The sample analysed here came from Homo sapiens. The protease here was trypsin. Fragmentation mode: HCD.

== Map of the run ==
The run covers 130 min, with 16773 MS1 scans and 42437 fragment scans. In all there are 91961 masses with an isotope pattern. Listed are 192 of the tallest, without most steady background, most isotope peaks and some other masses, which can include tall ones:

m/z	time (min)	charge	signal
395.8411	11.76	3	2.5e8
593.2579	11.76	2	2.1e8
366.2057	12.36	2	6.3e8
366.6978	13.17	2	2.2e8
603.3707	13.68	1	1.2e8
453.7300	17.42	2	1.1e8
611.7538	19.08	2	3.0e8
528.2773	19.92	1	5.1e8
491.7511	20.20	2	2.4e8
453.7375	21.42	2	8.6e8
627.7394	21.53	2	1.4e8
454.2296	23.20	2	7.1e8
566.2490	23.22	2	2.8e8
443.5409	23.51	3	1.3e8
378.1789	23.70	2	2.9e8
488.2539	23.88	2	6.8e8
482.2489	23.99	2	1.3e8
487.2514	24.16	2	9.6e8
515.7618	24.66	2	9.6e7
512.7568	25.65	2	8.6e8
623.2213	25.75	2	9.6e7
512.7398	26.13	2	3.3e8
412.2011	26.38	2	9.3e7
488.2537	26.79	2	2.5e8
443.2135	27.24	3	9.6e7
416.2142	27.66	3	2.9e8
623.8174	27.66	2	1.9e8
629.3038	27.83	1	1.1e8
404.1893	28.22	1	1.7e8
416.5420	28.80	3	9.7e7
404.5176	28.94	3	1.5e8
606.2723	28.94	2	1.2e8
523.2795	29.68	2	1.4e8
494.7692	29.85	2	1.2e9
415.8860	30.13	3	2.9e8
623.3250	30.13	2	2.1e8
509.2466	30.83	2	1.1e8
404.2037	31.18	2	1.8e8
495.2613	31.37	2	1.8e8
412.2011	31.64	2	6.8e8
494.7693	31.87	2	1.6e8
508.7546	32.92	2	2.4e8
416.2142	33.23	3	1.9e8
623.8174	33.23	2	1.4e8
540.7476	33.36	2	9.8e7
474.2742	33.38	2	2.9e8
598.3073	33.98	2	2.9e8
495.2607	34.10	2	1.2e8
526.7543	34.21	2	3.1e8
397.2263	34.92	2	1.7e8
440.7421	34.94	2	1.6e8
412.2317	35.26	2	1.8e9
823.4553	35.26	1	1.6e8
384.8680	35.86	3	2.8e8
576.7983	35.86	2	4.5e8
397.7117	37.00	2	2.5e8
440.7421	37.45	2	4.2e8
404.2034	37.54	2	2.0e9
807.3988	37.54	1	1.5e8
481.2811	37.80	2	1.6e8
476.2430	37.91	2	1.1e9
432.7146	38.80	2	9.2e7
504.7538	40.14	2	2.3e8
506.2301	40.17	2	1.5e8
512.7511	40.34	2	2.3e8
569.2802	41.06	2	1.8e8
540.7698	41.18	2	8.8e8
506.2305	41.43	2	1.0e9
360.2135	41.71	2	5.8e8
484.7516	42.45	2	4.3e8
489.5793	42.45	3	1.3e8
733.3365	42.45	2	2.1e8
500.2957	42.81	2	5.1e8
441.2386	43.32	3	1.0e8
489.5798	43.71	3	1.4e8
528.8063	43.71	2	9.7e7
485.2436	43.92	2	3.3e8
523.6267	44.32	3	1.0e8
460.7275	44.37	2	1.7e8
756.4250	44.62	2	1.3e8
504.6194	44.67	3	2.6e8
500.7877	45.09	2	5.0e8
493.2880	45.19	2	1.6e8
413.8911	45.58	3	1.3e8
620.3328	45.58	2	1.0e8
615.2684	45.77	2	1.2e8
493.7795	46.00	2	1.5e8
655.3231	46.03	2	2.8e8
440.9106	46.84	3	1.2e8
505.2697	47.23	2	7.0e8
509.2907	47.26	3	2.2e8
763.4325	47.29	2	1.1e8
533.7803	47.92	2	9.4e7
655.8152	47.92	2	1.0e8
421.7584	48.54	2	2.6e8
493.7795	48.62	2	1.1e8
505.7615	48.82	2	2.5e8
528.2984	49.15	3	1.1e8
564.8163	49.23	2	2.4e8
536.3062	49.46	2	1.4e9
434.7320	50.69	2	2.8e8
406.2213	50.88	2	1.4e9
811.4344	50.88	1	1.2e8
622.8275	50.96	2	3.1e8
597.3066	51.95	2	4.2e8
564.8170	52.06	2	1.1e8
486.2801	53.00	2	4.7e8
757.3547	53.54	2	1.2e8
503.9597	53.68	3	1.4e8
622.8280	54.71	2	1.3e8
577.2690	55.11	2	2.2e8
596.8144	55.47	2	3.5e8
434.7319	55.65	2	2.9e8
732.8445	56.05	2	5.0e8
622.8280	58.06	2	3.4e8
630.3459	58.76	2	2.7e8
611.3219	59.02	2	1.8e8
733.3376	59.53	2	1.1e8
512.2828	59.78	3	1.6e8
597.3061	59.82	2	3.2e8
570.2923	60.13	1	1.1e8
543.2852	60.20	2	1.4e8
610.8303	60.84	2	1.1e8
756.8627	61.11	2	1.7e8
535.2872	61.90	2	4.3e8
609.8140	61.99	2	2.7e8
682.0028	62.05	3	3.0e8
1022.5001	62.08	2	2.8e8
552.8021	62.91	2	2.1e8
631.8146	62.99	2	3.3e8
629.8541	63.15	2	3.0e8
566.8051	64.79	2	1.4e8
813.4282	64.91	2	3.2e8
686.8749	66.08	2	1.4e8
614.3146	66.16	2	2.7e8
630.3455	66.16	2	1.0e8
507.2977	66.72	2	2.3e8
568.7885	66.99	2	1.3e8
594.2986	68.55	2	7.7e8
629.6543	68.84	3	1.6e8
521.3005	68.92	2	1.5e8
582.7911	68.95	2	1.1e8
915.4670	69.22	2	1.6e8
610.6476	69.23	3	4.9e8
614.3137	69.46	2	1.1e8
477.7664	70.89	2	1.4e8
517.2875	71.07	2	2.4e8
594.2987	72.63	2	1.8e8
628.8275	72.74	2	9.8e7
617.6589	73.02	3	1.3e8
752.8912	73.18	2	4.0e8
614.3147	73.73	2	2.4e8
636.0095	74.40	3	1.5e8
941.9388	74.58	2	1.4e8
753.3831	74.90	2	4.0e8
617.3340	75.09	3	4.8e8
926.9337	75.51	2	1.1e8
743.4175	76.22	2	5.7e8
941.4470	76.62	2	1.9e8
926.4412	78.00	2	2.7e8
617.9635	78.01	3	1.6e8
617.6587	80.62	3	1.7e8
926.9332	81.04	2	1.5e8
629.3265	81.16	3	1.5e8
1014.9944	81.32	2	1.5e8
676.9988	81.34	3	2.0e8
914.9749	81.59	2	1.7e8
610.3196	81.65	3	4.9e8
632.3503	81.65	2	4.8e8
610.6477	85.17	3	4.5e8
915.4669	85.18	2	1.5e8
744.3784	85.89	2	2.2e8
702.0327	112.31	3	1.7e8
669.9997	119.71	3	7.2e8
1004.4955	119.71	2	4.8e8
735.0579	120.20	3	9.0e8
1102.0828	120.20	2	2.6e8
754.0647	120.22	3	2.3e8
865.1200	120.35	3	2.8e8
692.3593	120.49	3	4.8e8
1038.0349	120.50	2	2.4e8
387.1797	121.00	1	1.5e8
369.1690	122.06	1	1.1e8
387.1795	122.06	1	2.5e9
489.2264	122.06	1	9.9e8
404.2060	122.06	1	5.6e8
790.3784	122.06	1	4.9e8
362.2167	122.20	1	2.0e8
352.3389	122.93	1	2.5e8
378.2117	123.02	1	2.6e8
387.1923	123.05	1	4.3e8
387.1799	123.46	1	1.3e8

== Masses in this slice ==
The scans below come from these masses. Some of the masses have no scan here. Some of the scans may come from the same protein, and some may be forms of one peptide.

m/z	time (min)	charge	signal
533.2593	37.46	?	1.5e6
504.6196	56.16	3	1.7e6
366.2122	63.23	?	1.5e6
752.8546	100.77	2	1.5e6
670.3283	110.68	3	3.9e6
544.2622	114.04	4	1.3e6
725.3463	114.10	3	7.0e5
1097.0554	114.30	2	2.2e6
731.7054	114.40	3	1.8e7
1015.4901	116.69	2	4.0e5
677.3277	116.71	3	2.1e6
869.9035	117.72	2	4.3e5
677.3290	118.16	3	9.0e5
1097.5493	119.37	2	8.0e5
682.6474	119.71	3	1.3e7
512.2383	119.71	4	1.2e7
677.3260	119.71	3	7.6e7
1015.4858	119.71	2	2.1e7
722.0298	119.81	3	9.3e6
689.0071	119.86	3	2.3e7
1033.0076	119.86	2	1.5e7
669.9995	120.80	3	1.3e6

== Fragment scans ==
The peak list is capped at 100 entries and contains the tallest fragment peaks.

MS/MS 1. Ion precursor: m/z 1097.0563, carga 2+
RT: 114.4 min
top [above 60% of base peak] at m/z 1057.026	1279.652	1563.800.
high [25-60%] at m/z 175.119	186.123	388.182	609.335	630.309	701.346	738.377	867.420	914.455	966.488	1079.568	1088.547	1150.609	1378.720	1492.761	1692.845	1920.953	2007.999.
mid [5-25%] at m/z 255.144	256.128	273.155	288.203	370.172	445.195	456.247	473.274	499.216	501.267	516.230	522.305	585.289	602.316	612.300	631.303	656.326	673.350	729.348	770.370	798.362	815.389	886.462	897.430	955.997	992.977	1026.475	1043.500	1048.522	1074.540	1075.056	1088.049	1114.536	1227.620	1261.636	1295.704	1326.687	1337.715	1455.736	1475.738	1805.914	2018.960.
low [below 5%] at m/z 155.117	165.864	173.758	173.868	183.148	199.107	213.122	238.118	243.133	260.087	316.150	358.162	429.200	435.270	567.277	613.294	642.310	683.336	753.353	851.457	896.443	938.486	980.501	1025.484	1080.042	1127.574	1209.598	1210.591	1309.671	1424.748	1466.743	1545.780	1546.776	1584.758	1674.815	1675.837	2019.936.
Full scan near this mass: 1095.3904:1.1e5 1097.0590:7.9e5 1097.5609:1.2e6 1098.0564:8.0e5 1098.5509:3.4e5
Leading candidate: (cam)-KSDLEANVEALVEESSFLR
Conf.: good, 85%
Competing matches: none in contention
Source protein: Keratin, type II cuticular Hb5 (KRT85, P78386) (or a close relative)
Matched peaks:
mz,ion
175.12,y1
288.20,y2
435.27,y3
522.31,y4
609.34,y5
738.38,y6
867.42,y7
966.49,y8
1079.57,y9
1150.61,y10
1279.65,y11
1378.72,y12
1492.76,y13
1563.80,y14
1692.85,y15
1805.91,y16
1920.95,y17
2008.00,y18
186.12,b1
273.16,b2
388.18,b3
501.27,b4
630.31,b5
701.35,b6
815.39,b7
914.46,b8
1043.50,b9
1114.54,b10
1227.62,b11
1326.69,b12
1455.74,b13
1261.64,y11-H2O
1475.74,y13-NH3
1545.78,y14-H2O
1546.78,y14-NH3
255.14,b2-H2O
256.13,b2-NH3
370.17,b3-H2O
612.30,b5-H2O
683.34,b6-H2O
798.36,b7-NH3
896.44,b8-H2O
897.43,b8-NH3
1025.48,b9-H2O
1026.48,b9-NH3
1210.59,b11-NH3
1309.67,b12-NH3
473.27,a4
602.32,a5
673.35,a6
886.46,a8
1088.05,p-H2O 2+
1088.55,p-NH3 2+
243.13,int(LE)
316.15,int(SDL)
358.16,int(DLE)
429.20,int(DLEA)
445.20,int(SDLE)

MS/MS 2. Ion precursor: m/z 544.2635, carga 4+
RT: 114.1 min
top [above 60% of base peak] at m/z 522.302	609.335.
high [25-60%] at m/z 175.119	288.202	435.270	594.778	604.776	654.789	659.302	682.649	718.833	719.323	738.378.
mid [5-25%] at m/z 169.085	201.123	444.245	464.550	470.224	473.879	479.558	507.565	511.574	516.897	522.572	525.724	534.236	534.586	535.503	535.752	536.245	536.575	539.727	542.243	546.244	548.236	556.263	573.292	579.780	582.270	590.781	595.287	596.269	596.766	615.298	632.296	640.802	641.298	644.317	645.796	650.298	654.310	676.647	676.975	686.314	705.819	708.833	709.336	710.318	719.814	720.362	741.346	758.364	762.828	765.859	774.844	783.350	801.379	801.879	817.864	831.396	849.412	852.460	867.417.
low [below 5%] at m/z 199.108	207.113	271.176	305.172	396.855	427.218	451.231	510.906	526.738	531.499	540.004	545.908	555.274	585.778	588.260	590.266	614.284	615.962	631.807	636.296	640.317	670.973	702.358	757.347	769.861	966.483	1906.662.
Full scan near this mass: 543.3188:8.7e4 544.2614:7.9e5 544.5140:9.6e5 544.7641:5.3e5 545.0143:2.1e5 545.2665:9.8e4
Against scan 1, the neutral mass is about 19.07 Da lighter. The peaks in common include scan 1's y1, y2, y3, y4, y5, y6, y7 and y8.
Leading candidate: KSDLEANVEALVEESSFLR, carrying a calcium ion in place of two protons (+37.947 Da) at an undetermined site
Conf.: good, 90%
Competing matches: none in contention
Source protein: Keratin, type II cuticular Hb5 (KRT85, P78386) (or a close relative)
Matched peaks:
mz,ion
175.12,y1
288.20,y2
435.27,y3
522.30,y4
609.34,y5
305.17,y5 2+
738.38,y6
867.42,y7
966.48,y8
659.30,y11 2+
708.83,y12 2+
765.86,y13 2+
801.38,y14 2+
444.25,b4
573.29,b5
644.32,b6
758.36,b7
548.24,b10 2+
604.78,b11 2+
654.31,b12 2+
718.83,b13 2+
783.35,b14 2+
271.18,y2-NH3
720.36,y6-H2O
849.41,y7-H2O
650.30,y11-H2O 2+
757.35,y13-NH3 2+
199.11,b2-NH3
427.22,b4-NH3
555.27,b5-H2O
556.26,b5-NH3
741.35,b7-NH3
539.73,b10-NH3 2+
596.27,b11-NH3 2+
645.80,b12-NH3 2+
710.32,b13-NH3 2+
774.84,b14-NH3 2+
817.86,b15-H2O 2+
540.00,p-NH3 4+
596.77,b11-NH3 2+ isotope

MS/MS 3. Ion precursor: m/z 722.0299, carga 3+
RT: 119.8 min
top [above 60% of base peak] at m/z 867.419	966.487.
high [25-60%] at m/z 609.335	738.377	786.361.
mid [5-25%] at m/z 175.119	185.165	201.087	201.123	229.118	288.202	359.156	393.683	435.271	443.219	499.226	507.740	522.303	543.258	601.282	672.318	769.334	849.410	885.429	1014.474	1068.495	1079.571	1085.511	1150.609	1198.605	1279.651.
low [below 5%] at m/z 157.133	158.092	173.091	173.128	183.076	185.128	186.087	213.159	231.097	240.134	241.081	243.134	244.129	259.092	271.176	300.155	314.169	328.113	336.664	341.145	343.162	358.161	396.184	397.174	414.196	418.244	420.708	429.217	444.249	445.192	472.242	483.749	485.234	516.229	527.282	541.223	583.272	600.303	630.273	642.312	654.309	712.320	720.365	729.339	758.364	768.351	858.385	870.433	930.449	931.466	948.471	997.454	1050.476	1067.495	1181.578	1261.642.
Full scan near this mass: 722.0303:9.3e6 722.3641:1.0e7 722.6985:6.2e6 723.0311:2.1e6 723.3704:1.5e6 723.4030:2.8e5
Compared with scan 1, this peptide measures about 29.03 Da lighter. Shared peaks include scan 1's y4, y5, y6, y7, y8, y9, y10 and y11. Moved by the same mass: that scan's b2 to 244.13, b3 to 359.16, b4 to 472.24, b5 to 601.28, b6 to 672.32.
Leading candidate: (fo)-KSDLEANVEALVEESSFLR
Conf.: fair, 80%
Competing matches: KS(fo)DLEANVEALVEESSFLR (speculative, 5%)
Positional isomers that this scan does not fully resolve.
Source protein: Keratin, type II cuticular Hb5 (KRT85, P78386) (or a close relative)
Matched peaks under the best match:
mz,ion
175.12,y1
288.20,y2
435.27,y3
522.30,y4
609.34,y5
738.38,y6
867.42,y7
966.49,y8
483.75,y8 2+
1079.57,y9
1150.61,y10
1279.65,y11
244.13,b2
359.16,b3
472.24,b4
601.28,b5
672.32,b6
336.66,b6 2+
786.36,b7
393.68,b7 2+
885.43,b8
443.22,b8 2+
1014.47,b9
507.74,b9 2+
1085.51,b10
543.26,b10 2+
158.09,y1-NH3
271.18,y2-NH3
418.24,y3-NH3
720.37,y6-H2O
849.41,y7-H2O
948.47,y8-H2O
1261.64,y11-H2O
341.15,b3-H2O
583.27,b5-H2O
654.31,b6-H2O
768.35,b7-H2O
769.33,b7-NH3
997.45,b9-NH3
499.23,b9-NH3 2+
1067.50,b10-H2O
758.36,a7
157.13,int(AL-CO)
173.09,int(EA-CO)
183.08,int(EA-H2O)
185.13,int(AL)
185.17,int(LV-CO)
186.09,int(AN)
201.09,int(EA)
201.12,int(DL-CO)
213.16,int(LV)
229.12,int(DL)
231.10,int(EE-CO)
241.08,int(EE-H2O)
243.13,int(LE)
259.09,int(EE)
300.16,int(VEA)
314.17,int(LEA)
343.16,int(NVE)
358.16,int(DLE)
414.20,int(EANV)
445.19,int(SDLE)

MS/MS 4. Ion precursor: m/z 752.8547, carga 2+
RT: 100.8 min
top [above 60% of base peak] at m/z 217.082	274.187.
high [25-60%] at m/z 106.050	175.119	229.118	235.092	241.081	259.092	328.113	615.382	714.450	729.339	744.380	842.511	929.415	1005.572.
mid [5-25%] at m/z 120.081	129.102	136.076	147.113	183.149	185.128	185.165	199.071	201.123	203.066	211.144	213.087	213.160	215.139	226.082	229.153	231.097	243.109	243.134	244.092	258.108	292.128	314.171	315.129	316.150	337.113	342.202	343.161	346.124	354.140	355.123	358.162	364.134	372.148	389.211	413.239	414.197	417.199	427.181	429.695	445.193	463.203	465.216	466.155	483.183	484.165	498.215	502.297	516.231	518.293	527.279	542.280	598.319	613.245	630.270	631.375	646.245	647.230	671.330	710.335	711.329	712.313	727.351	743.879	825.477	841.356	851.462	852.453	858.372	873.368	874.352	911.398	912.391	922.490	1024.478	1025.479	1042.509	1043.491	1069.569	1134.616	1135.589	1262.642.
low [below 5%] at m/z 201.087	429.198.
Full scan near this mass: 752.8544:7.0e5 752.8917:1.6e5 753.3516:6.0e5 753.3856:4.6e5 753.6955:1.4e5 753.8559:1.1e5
Leading candidate: SDLEANVEALVEES
Conf.: firm, 99%
Competing matches: none in contention
Source protein: Keratin, type II cuticular Hb5 (KRT85, P78386) (or a close relative)
Matched peaks:
mz,ion
106.05,y1
235.09,y2
364.13,y3
463.20,y4
203.07,b2
316.15,b3
445.19,b4
516.23,b5
630.27,b6
729.34,b7
858.37,b8
929.42,b9
1042.51,b10
217.08,y2-H2O
346.12,y3-H2O
1043.49,y10-NH3
427.18,b4-H2O
498.22,b5-H2O
613.25,b6-NH3
711.33,b7-H2O
712.31,b7-NH3
841.36,b8-NH3
911.40,b9-H2O
912.39,b9-NH3
1024.48,b10-H2O
1025.48,b10-NH3
417.20,a4
314.17,int(LEA)
315.13,int(EAN)
342.20,int(LVE)
343.16,int(NVE)
358.16,int(DLE)
413.24,int(VEAL)
414.20,int(EANV)
429.20,int(DLEA)

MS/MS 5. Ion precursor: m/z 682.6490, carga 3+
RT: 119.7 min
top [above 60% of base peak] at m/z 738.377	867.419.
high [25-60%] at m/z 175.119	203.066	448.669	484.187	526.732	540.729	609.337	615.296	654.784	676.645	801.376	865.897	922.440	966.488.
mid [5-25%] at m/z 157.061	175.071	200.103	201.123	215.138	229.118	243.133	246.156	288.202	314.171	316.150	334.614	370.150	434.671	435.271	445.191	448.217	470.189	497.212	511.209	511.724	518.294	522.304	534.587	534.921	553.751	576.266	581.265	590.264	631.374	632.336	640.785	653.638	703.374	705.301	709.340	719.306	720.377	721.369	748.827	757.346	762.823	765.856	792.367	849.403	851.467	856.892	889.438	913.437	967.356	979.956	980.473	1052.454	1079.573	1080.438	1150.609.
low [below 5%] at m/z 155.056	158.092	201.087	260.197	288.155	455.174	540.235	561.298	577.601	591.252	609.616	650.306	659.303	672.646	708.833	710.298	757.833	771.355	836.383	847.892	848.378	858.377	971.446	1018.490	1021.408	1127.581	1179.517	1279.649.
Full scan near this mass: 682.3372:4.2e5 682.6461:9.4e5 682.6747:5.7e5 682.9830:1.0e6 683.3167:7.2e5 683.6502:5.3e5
Compared with scan 2, this peptide measures about 128.10 Da lighter. The peaks in common include scan 2's y5, y6, y7, y8, y11 2+, y12 2+, y13 2+ and y14 2+. Moved by the same mass: scan 2's b4 to 316.15 (b3 here), b5 to 445.19 (b4 here).
Leading candidate: SDLEANVEALVEESSFLR plus a calcium ion in place of two protons (+37.947 Da), site not determined
Conf.: good, 90%
Competing matches: none in contention
Source protein: Keratin, type II cuticular Hb5 (KRT85, P78386) (or a close relative)
Matched peaks:
mz,ion
175.12,y1
288.20,y2
435.27,y3
522.30,y4
609.34,y5
738.38,y6
867.42,y7
966.49,y8
1079.57,y9
1150.61,y10
659.30,y11 2+
708.83,y12 2+
765.86,y13 2+
801.38,y14 2+
865.90,y15 2+
577.60,y15 3+
922.44,y16 2+
615.30,y16 3+
979.96,y17 2+
653.64,y17 3+
203.07,b2
316.15,b3
445.19,b4
1179.52,b11
158.09,y1-NH3
849.40,y7-H2O
757.35,y13-NH3 2+
792.37,y14-H2O 2+
856.89,y15-H2O 2+
913.44,y16-H2O 2+
971.45,y17-NH3 2+
175.07,a2
288.16,a3
676.65,p-H2O 3+
201.09,int(EA)
201.12,int(DL-CO)
215.14,int(LE-CO)
229.12,int(DL)
243.13,int(LE)
314.17,int(LEA)
709.34,y12 2+ isotope

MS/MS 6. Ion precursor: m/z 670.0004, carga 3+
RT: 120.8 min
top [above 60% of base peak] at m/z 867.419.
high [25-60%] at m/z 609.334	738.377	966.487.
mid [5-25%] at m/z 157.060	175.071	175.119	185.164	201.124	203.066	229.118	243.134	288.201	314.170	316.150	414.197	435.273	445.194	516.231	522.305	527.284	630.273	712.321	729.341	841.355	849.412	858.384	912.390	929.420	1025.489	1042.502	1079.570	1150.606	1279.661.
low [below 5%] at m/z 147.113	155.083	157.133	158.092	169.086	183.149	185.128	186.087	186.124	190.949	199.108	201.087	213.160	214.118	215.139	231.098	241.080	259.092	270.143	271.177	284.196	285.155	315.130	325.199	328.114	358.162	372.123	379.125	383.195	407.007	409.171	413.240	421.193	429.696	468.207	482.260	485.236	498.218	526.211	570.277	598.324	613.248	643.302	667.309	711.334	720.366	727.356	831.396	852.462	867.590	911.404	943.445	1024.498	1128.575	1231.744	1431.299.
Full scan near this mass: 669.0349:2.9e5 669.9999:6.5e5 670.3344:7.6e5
Compared with scan 5, the neutral mass is about 37.95 Da lighter. The peaks in common include that scan's y3, y4, y5, y6, y7, y8, y9 and y10.
Leading candidate: SDLEANVEALVEESSFLR
Conf.: firm, 99%
Competing matches: none in contention
Source protein: Keratin, type II cuticular Hb5 (KRT85, P78386) (or a close relative)
Matched peaks:
mz,ion
175.12,y1
288.20,y2
435.27,y3
522.31,y4
609.33,y5
738.38,y6
867.42,y7
966.49,y8
1079.57,y9
1150.61,y10
1279.66,y11
203.07,b2
316.15,b3
445.19,b4
516.23,b5
630.27,b6
729.34,b7
858.38,b8
929.42,b9
1042.50,b10
158.09,y1-NH3
271.18,y2-NH3
720.37,y6-H2O
849.41,y7-H2O
498.22,b5-H2O
613.25,b6-NH3
711.33,b7-H2O
712.32,b7-NH3
841.36,b8-NH3
911.40,b9-H2O
912.39,b9-NH3
1024.50,b10-H2O
175.07,a2
157.13,int(AL-CO)
185.13,int(AL)
185.16,int(LV-CO)
186.09,int(AN)
186.12,int(NV-CO)
201.09,int(EA)
201.12,int(DL-CO)
213.16,int(LV)
214.12,int(NV)
215.14,int(LE-CO)
229.12,int(DL)
231.10,int(EE-CO)
241.08,int(EE-H2O)
243.13,int(LE)
259.09,int(EE)
284.20,int(ALV)
285.16,int(ANV)
314.17,int(LEA)
315.13,int(EAN)
358.16,int(DLE)
413.24,int(VEAL)
414.20,int(EANV)

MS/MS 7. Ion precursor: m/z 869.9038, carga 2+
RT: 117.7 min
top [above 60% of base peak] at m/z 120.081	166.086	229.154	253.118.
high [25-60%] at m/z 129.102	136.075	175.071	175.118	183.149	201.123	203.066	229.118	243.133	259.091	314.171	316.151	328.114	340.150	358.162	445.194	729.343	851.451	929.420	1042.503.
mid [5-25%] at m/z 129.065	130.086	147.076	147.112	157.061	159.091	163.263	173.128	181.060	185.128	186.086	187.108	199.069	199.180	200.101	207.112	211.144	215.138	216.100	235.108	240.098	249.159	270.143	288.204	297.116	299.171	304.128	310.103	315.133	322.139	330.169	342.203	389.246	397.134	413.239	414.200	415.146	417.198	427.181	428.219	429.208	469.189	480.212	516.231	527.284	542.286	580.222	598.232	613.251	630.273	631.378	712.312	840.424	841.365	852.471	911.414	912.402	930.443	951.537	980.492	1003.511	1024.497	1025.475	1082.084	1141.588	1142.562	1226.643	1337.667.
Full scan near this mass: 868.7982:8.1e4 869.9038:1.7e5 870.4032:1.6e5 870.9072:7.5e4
Compared with scan 4, this peptide measures about 234.10 Da heavier. Shared peaks include scan 4's b2, b3, b4, b5, b6, b7, b9 and b10. Moved by the same mass: that scan's y1 to 340.15 (y3 here), y2 to 469.19 (y4 here), y3 to 598.23 (y5 here).
Leading candidate: SDLEANVEALVEESSF
Conf.: firm, 99%
Competing matches: none in contention
Source protein: Keratin, type II cuticular Hb5 (KRT85, P78386) (or a close relative)
Matched peaks:
mz,ion
166.09,y1
253.12,y2
340.15,y3
469.19,y4
598.23,y5
203.07,b2
316.15,b3
445.19,b4
516.23,b5
630.27,b6
729.34,b7
929.42,b9
1042.50,b10
235.11,y2-H2O
322.14,y3-H2O
580.22,y5-H2O
427.18,b4-H2O
613.25,b6-NH3
712.31,b7-NH3
841.37,b8-NH3
911.41,b9-H2O
912.40,b9-NH3
1024.50,b10-H2O
1025.48,b10-NH3
175.07,a2
417.20,a4
185.13,int(AL)
186.09,int(AN)
201.12,int(DL-CO)
215.14,int(LE-CO)
229.12,int(DL)
243.13,int(LE)
259.09,int(EE)
314.17,int(LEA)
342.20,int(LVE)
358.16,int(DLE)
413.24,int(VEAL)
414.20,int(EANV)
120.08,Imm-F

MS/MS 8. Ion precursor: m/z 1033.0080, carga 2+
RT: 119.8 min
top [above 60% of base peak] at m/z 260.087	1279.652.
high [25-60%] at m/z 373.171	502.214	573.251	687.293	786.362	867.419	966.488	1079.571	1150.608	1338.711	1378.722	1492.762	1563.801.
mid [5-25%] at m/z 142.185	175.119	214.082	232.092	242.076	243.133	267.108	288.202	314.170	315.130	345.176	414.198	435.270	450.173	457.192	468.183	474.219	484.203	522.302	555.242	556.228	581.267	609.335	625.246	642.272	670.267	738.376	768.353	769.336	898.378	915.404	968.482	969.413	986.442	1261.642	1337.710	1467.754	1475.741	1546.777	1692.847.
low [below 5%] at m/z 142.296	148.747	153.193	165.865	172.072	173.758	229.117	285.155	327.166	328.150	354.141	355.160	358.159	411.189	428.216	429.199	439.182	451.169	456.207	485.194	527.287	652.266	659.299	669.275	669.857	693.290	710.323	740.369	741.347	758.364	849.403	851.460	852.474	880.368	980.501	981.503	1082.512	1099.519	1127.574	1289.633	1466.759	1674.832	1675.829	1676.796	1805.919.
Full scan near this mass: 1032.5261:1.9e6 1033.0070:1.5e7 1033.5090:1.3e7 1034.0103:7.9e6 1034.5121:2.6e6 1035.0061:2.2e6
Relative to scan 6, this peptide measures about 57.02 Da heavier. The peaks in common include that scan's y4, y5, y6, y7, y8, y9, y10 and y11. Moved by the same mass: that scan's b2 to 260.09, b3 to 373.17, b4 to 502.21, b5 to 573.25, b6 to 687.29.
Leading candidate: SD(cam)LEANVEALVEESSFLR
Conf.: fair, 65%
Competing matches: (cam)-SDLEANVEALVEESSFLR (speculative, 5%)
Positional isomers that this scan does not fully resolve.
Source protein: Keratin, type II cuticular Hb5 (KRT85, P78386) (or a close relative), if the peptide is right
Matched peaks under the best match:
mz,ion
175.12,y1
288.20,y2
435.27,y3
522.30,y4
609.34,y5
738.38,y6
867.42,y7
966.49,y8
1079.57,y9
1150.61,y10
1279.65,y11
1378.72,y12
1492.76,y13
1563.80,y14
1692.85,y15
1805.92,y16
260.09,b2
373.17,b3
502.21,b4
573.25,b5
687.29,b6
786.36,b7
915.40,b8
986.44,b9
1099.52,b10
849.40,y7-H2O
1261.64,y11-H2O
1475.74,y13-NH3
1546.78,y14-NH3
1674.83,y15-H2O
1675.83,y15-NH3
242.08,b2-H2O
355.16,b3-H2O
484.20,b4-H2O
555.24,b5-H2O
670.27,b6-NH3
768.35,b7-H2O
769.34,b7-NH3
898.38,b8-NH3
969.41,b9-NH3
232.09,a2
345.18,a3
474.22,a4
659.30,a6
758.36,a7
229.12,int(VE)
243.13,int(LE)
285.16,int(ANV)
314.17,int(LEA)
315.13,int(EAN)
358.16,int(VEE)
414.20,int(EANV)
428.22,int(LEAN)

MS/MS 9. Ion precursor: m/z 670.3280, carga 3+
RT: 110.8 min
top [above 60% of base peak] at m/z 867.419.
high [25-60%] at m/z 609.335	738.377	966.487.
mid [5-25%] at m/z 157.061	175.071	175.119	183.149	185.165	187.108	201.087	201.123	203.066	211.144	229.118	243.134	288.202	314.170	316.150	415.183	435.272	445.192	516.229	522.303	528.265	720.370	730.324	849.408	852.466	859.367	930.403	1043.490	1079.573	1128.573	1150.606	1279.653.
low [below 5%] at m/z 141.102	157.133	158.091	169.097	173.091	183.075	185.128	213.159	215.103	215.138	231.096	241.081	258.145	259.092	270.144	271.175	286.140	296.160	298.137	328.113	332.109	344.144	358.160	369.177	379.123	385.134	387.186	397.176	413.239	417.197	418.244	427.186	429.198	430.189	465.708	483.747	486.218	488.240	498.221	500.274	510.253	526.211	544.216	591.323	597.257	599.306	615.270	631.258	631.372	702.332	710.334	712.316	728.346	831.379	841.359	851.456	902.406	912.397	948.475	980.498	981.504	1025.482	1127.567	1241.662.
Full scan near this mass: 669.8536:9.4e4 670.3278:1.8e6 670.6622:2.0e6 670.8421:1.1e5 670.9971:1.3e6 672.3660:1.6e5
Compared with scan 6, the neutral mass is about 0.98 Da heavier. Shared peaks include scan 6's y4, y5, y6, y7, y8, y9, y10 and y11. Moved by the same mass: scan 6's b6 to 631.26, b7 to 730.32, b8 to 859.37, b9 to 930.40, b10 to 1043.49.
Leading candidate: SDLEAN(deam)VEALVEESSFLR
Conf.: firm, 99%
Competing matches: none in contention
Source protein: Keratin, type II cuticular Hb5 (KRT85, P78386) (or a close relative)
Matched peaks:
mz,ion
175.12,y1
288.20,y2
435.27,y3
522.30,y4
609.34,y5
738.38,y6
867.42,y7
966.49,y8
483.75,y8 2+
1079.57,y9
1150.61,y10
1279.65,y11
203.07,b2
316.15,b3
445.19,b4
516.23,b5
631.26,b6
730.32,b7
859.37,b8
930.40,b9
1043.49,b10
158.09,y1-NH3
271.18,y2-NH3
418.24,y3-NH3
591.32,y5-H2O
720.37,y6-H2O
849.41,y7-H2O
948.48,y8-H2O
298.14,b3-H2O
427.19,b4-H2O
498.22,b5-H2O
712.32,b7-H2O
841.36,b8-H2O
912.40,b9-H2O
1025.48,b10-H2O
175.07,a2
417.20,a4
702.33,a7
902.41,a9
157.13,int(AL-CO)
173.09,int(EA-CO)
183.08,int(EA-H2O)
185.13,int(AL)
185.17,int(LV-CO)
187.11,int(N(deam)V-CO)
201.09,int(EA)
201.12,int(DL-CO)
213.16,int(LV)
215.10,int(N(deam)V)
215.14,int(LE-CO)
229.12,int(DL)
231.10,int(EE-CO)
241.08,int(EE-H2O)
243.13,int(LE)
259.09,int(EE)
286.14,int(AN(deam)V)
296.16,int(LEA-H2O)
314.17,int(LEA)
344.14,int(N(deam)VE)
358.16,int(DLE)
413.24,int(VEAL)
415.18,int(EAN(deam)V)
429.20,int(DLEA)

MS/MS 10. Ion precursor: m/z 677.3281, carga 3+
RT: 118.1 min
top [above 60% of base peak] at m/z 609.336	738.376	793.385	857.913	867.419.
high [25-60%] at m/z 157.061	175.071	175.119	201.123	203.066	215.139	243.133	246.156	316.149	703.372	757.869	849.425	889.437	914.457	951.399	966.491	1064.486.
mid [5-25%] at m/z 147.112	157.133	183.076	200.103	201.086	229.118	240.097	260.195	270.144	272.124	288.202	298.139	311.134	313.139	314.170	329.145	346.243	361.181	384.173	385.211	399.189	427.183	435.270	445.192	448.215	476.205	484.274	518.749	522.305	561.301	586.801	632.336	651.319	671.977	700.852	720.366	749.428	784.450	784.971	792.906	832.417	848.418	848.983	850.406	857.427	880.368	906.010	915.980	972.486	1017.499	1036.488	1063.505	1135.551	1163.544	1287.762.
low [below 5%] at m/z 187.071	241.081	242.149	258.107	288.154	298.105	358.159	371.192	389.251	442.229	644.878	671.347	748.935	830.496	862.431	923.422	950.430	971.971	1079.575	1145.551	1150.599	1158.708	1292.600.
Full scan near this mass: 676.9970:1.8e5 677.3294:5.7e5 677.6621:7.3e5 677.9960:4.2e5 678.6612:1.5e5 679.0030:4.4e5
Relative to scan 6, the neutral mass is about 21.98 Da heavier. Recurring here: scan 6's y3, y4, y5, y6, y7, y8, y9 and y10. Moved by the same mass: scan 6's b8 to 880.37, b9 to 951.40, b10 to 1064.49.
Leading candidate: SDLEANVEALVEESSFLR and a sodium ion in place of a proton (+21.982 Da), position not fixed by the fragments
Conf.: good, 90%
Competing matches: none in contention
Source protein: Keratin, type II cuticular Hb5 (KRT85, P78386) (or a close relative)
Matched peaks:
mz,ion
175.12,y1
288.20,y2
435.27,y3
522.31,y4
609.34,y5
738.38,y6
867.42,y7
966.49,y8
1079.58,y9
1150.60,y10
651.32,y11 2+
700.85,y12 2+
757.87,y13 2+
793.39,y14 2+
857.91,y15 2+
914.46,y16 2+
971.97,y17 2+
203.07,b2
316.15,b3
445.19,b4
880.37,b8
951.40,b9
1064.49,b10
1163.54,b11
1292.60,b12
720.37,y6-H2O
361.18,y6-NH3 2+
298.14,b3-H2O
427.18,b4-H2O
1145.55,b11-H2O
175.07,a2
288.15,a3
1036.49,a10
183.08,int(EA-H2O)
201.09,int(EA)
201.12,int(DL-CO)
215.14,int(LE-CO)
229.12,int(DL)
243.13,int(LE)
314.17,int(LEA)
358.16,int(DLE)

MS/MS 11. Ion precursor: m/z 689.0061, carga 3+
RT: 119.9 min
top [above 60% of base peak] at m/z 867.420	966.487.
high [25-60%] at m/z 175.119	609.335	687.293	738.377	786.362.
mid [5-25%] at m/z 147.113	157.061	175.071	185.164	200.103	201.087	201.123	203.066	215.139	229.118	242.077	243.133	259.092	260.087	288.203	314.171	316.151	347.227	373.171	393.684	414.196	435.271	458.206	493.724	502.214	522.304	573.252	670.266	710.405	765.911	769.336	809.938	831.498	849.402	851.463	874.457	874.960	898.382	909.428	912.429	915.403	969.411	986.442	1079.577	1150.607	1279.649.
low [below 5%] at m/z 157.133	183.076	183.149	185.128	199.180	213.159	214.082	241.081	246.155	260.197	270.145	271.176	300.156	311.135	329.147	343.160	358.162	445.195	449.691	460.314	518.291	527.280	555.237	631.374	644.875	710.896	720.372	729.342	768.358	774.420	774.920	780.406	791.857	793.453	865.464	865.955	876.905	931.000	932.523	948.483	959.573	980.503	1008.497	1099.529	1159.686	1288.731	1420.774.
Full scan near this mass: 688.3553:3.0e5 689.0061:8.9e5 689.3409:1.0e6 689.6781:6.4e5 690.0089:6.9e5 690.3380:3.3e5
Leading candidate: (cam)-SDLEANVEALVEESSFLR
Conf.: speculative, 35%
Competing matches: SD(cam)LEANVEALVEESSFLR (speculative, 30%)
Positional isomers that this scan does not fully resolve.
Source protein: Keratin, type II cuticular Hb5 (KRT85, P78386) (or a close relative), if the peptide is right
Matched peaks under the best match:
mz,ion
175.12,y1
288.20,y2
435.27,y3
522.30,y4
609.34,y5
738.38,y6
867.42,y7
966.49,y8
1079.58,y9
1150.61,y10
1279.65,y11
260.09,b2
373.17,b3
502.21,b4
573.25,b5
687.29,b6
786.36,b7
915.40,b8
986.44,b9
1099.53,b10
271.18,y2-NH3
720.37,y6-H2O
849.40,y7-H2O
948.48,y8-H2O
242.08,b2-H2O
555.24,b5-H2O
670.27,b6-NH3
768.36,b7-H2O
769.34,b7-NH3
898.38,b8-NH3
969.41,b9-NH3
157.06,int(SS-H2O)
157.13,int(AL-CO)
175.07,int(SS)
183.08,int(EA-H2O)
185.13,int(AL)
185.16,int(LV-CO)
201.09,int(EA)
201.12,int(DL-CO)
213.16,int(LV)
215.14,int(LE-CO)
229.12,int(DL)
241.08,int(EE-H2O)
243.13,int(LE)
259.09,int(EE)
300.16,int(VEA)
314.17,int(LEA)
343.16,int(NVE)
358.16,int(DLE)
414.20,int(EANV)
445.20,int(VEES)

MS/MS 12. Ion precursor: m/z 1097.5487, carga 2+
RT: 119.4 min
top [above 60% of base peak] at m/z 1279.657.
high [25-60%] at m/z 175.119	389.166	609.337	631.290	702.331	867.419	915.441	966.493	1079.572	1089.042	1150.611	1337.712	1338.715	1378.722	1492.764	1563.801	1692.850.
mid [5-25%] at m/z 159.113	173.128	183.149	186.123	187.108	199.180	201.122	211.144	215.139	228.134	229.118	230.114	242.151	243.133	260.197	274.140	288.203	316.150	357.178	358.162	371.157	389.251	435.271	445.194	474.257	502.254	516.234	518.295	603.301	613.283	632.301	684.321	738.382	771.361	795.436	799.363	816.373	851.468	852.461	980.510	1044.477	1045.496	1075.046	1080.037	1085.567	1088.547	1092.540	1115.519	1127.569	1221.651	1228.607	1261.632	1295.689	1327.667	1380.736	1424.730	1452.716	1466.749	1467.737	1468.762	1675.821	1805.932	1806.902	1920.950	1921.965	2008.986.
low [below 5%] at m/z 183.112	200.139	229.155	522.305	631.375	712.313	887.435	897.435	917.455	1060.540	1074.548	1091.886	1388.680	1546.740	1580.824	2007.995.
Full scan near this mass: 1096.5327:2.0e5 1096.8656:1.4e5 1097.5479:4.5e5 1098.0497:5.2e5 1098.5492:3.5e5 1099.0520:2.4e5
Relative to scan 1, this peptide measures about 0.98 Da heavier. Recurring here: that scan's y11, y12, y13, y14, y15, y16, y17 and y18. Moved by the same mass: scan 1's b2 to 274.14, b3 to 389.17, b4 to 502.25, b5 to 631.29, b6 to 702.33.
Leading candidate: K(cm)SDLEANVEALVEESSFLR
Conf.: fair, 70%
Competing matches: (cm)-KSDLEANVEALVEESSFLR (speculative, 5%)
Positional isomers that this scan does not fully resolve.
Source protein: Keratin, type II cuticular Hb5 (KRT85, P78386) (or a close relative), if the peptide is right
Matched peaks under the best match:
mz,ion
175.12,y1
288.20,y2
435.27,y3
522.31,y4
609.34,y5
738.38,y6
867.42,y7
966.49,y8
1079.57,y9
1150.61,y10
1279.66,y11
1378.72,y12
1492.76,y13
1563.80,y14
1692.85,y15
1805.93,y16
1920.95,y17
2008.00,y18
274.14,b2
389.17,b3
502.25,b4
631.29,b5
702.33,b6
816.37,b7
915.44,b8
1044.48,b9
1115.52,b10
1228.61,b11
1327.67,b12
1261.63,y11-H2O
1675.82,y15-NH3
371.16,b3-H2O
613.28,b5-H2O
684.32,b6-H2O
897.44,b8-H2O
159.11,a1
474.26,a4
603.30,a5
1088.55,p-H2O 2+
1089.04,p-NH3 2+
201.12,int(DL-CO)
215.14,int(LE-CO)
229.12,int(DL)
243.13,int(LE)
316.15,int(SDL)
358.16,int(DLE)
445.19,int(SDLE)
1921.97,y17 isotope
2008.99,y18 isotope

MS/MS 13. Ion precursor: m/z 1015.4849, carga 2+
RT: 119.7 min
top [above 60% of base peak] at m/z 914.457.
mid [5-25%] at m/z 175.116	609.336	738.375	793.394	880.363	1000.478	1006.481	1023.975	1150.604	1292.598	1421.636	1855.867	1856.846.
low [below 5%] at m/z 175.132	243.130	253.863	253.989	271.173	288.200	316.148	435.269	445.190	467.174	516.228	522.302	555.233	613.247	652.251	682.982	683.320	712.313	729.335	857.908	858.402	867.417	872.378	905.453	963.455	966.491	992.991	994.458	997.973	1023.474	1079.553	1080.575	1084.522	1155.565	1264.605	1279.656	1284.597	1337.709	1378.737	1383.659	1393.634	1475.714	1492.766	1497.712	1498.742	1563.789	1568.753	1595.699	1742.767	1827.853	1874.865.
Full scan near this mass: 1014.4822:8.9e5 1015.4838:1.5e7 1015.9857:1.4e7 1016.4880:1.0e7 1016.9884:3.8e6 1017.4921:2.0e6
The same neutral mass as scan 10, at another charge, but 2 min later. A modification may sit on another residue here, which would move the fragments between the two sites. Shared peaks include scan 10's y5, y6, y7, y8, y9, y10, y15 2+ and y16 2+.
Leading candidate: SDLEANVEALVEESSFLR + a sodium ion in place of a proton (+21.982 Da) (site open)
Conf.: good, 90%
Competing matches: none in contention
Source protein: Keratin, type II cuticular Hb5 (KRT85, P78386) (or a close relative)
Matched peaks:
mz,ion
175.12,y1
288.20,y2
435.27,y3
522.30,y4
609.34,y5
738.38,y6
867.42,y7
966.49,y8
1079.55,y9
1150.60,y10
1279.66,y11
1378.74,y12
1492.77,y13
1563.79,y14
857.91,y15 2+
914.46,y16 2+
316.15,b3
467.17,b4
652.25,b6
880.36,b8
1292.60,b12
1421.64,b13
1595.70,b15
1742.77,b16
1855.87,b17
271.17,y2-NH3
1475.71,y13-NH3
905.45,y16-H2O 2+
963.46,y17-NH3 2+
1264.61,a12
1393.63,a13
1827.85,a17
1006.48,p-H2O 2+
445.19,int(VEES)

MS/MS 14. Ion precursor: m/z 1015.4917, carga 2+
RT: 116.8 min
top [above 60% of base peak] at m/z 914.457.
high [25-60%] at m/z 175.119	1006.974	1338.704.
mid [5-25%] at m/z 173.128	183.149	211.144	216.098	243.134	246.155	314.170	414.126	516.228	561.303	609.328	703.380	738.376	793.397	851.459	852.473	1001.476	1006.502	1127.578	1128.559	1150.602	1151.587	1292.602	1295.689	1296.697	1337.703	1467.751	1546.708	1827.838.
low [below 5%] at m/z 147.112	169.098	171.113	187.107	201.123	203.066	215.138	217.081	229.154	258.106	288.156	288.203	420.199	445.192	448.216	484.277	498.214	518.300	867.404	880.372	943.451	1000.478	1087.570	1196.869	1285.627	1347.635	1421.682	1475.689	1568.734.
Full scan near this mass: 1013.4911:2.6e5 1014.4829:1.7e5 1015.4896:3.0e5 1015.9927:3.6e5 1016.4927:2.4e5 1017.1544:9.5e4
The same neutral mass as scan 10, in a different charge state. Recurring here: that scan's y1, y2, y5, y6, y7, y10, y14 2+ and y16 2+.
Leading candidate: SDLEANVEALVEESSFLR with a sodium ion in place of a proton (+21.982 Da); the site is not settled
Conf.: good, 90%
Competing matches: none in contention
Source protein: Keratin, type II cuticular Hb5 (KRT85, P78386) (or a close relative)
Matched peaks:
mz,ion
175.12,y1
288.20,y2
609.33,y5
738.38,y6
867.40,y7
1150.60,y10
793.40,y14 2+
914.46,y16 2+
203.07,b2
445.19,b4
516.23,b5
880.37,b8
1292.60,b12
1568.73,y14-NH3
498.21,b5-H2O
288.16,a3
1006.50,p-H2O 2+
1006.97,p-NH3 2+
215.14,int(LE-CO)
217.08,int(ES)
243.13,int(LE)
314.17,int(LEA)

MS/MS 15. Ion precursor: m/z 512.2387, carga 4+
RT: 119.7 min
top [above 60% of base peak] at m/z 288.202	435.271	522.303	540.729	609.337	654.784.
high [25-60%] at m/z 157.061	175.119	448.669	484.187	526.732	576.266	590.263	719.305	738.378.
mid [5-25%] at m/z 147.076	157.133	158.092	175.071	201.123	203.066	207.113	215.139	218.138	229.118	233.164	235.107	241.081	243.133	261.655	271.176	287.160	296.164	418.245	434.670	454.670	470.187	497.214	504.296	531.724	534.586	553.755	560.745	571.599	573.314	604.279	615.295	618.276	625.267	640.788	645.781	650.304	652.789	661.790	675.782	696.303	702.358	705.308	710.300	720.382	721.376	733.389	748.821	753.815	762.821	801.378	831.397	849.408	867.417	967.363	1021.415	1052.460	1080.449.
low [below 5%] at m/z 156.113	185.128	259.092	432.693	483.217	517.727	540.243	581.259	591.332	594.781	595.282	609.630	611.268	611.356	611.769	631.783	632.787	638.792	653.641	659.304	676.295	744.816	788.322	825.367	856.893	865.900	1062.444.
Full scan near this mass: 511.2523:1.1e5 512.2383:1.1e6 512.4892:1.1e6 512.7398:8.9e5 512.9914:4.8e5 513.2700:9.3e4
Same neutral mass as scan 5, at another charge and at about the same time. The peaks in common include scan 5's y3, y4, y5, y6, y7, y11 2+, y14 2+ and y15 2+.
Leading candidate: SDLEANVEALVEESSFLR and a calcium ion in place of two protons (+37.947 Da), position not fixed by the fragments
Conf.: good, 90%
Competing matches: none in contention
Source protein: Keratin, type II cuticular Hb5 (KRT85, P78386) (or a close relative)
Matched peaks:
mz,ion
175.12,y1
288.20,y2
435.27,y3
218.14,y3 2+
522.30,y4
261.66,y4 2+
609.34,y5
738.38,y6
867.42,y7
659.30,y11 2+
801.38,y14 2+
865.90,y15 2+
203.07,b2
967.36,b9
1080.45,b10
158.09,y1-NH3
271.18,y2-NH3
418.25,y3-NH3
504.30,y4-H2O
296.16,y5-H2O 2+
849.41,y7-H2O
650.30,y11-H2O 2+
856.89,y15-H2O 2+
1062.44,b10-H2O
175.07,a2
1052.46,a10
157.13,int(AL-CO)
185.13,int(AL)
201.12,int(DL-CO)
207.11,int(SF-CO)
215.14,int(LE-CO)
229.12,int(DL)
235.11,int(SF)
241.08,int(EE-H2O)
243.13,int(LE)
259.09,int(EE)

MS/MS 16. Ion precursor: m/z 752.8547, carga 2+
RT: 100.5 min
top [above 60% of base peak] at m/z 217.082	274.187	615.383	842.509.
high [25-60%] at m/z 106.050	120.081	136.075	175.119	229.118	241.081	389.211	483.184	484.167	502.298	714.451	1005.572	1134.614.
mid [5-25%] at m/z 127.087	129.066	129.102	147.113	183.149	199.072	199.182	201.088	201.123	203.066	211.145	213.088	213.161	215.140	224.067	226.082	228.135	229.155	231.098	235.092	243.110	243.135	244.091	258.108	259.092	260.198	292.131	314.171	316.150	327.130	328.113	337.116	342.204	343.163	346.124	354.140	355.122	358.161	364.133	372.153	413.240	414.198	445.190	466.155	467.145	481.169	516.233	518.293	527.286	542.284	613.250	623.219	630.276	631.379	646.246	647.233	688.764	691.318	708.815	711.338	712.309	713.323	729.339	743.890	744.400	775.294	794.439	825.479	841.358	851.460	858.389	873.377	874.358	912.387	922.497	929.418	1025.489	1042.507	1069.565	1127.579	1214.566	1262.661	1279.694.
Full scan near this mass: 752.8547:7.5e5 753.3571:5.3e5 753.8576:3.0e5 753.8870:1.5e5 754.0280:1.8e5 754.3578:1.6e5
Same precursor as scan 4 and at about the same time. Recurring here: that scan's b6, b7, b8, b9, b10, y1, y2 and y3.
Leading candidate: SDLEANVEALVEES
Conf.: firm, 99%
Competing matches: none in contention
Source protein: Keratin, type II cuticular Hb5 (KRT85, P78386) (or a close relative)
Matched peaks:
mz,ion
106.05,y1
235.09,y2
364.13,y3
203.07,b2
316.15,b3
445.19,b4
516.23,b5
630.28,b6
729.34,b7
858.39,b8
929.42,b9
1042.51,b10
217.08,y2-H2O
346.12,y3-H2O
613.25,b6-NH3
711.34,b7-H2O
712.31,b7-NH3
841.36,b8-NH3
912.39,b9-NH3
1025.49,b10-NH3
314.17,int(LEA)
342.20,int(LVE)
343.16,int(NVE)
358.16,int(DLE)
413.24,int(VEAL)
414.20,int(EANV)

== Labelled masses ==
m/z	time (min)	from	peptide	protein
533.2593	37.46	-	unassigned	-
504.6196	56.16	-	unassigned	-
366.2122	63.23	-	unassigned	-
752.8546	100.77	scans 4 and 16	SDLEANVEALVEES	KRT85 (or a close relative)
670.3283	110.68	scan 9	SDLEAN(deam)VEALVEESSFLR	KRT85 (or a close relative)
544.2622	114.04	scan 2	KSDLEANVEALVEESSFLR with a calcium ion in place of two protons (+37.947 Da) (unlocalised)	KRT85 (or a close relative)
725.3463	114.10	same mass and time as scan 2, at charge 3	KSDLEANVEALVEESSFLR and a calcium ion in place of two protons (+37.947 Da), position not fixed by the fragments	KRT85 (or a close relative)
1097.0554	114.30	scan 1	(cam)-KSDLEANVEALVEESSFLR	KRT85 (or a close relative)
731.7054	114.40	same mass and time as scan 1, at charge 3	(cam)-KSDLEANVEALVEESSFLR	KRT85 (or a close relative)
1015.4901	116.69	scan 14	SDLEANVEALVEESSFLR plus a sodium ion in place of a proton (+21.982 Da), site not determined	KRT85 (or a close relative)
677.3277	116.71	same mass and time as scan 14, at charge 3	SDLEANVEALVEESSFLR plus a sodium ion in place of a proton (+21.982 Da), site not determined	KRT85 (or a close relative)
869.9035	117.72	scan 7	SDLEANVEALVEESSF	KRT85 (or a close relative)
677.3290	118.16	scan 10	SDLEANVEALVEESSFLR, carrying a sodium ion in place of a proton (+21.982 Da) at an undetermined site	KRT85 (or a close relative)
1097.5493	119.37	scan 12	K(cm)SDLEANVEALVEESSFLR (uncertain)	KRT85 (or a close relative), if the peptide is right
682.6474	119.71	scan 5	SDLEANVEALVEESSFLR with a calcium ion in place of two protons (+37.947 Da); the site is not settled	KRT85 (or a close relative)
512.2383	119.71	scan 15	SDLEANVEALVEESSFLR with a calcium ion in place of two protons (+37.947 Da); the site is not settled	KRT85 (or a close relative)
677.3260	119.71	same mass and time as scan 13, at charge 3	SDLEANVEALVEESSFLR with a sodium ion in place of a proton (+21.982 Da) (unlocalised)	KRT85 (or a close relative)
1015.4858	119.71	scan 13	SDLEANVEALVEESSFLR plus a sodium ion in place of a proton (+21.982 Da), site not determined	KRT85 (or a close relative)
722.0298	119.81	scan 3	(fo)-KSDLEANVEALVEESSFLR (site uncertain)	KRT85 (or a close relative)
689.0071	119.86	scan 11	(cam)-SDLEANVEALVEESSFLR (only a guess)	KRT85 (or a close relative), if the peptide is right
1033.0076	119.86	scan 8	SD(cam)LEANVEALVEESSFLR (uncertain)	KRT85 (or a close relative), if the peptide is right
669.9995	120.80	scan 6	SDLEANVEALVEESSFLR	KRT85 (or a close relative)

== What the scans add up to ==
- Scans 1, 2, 3, 4, 5, 6, 7, 9, 10, 13, 14, 15 and 16: 4 peptides of Keratin, type II cuticular Hb5 (KRT85, P78386). These scans cover residues 239-257 of its 507 residues. Scans 8, 11 and 12 may belong here too.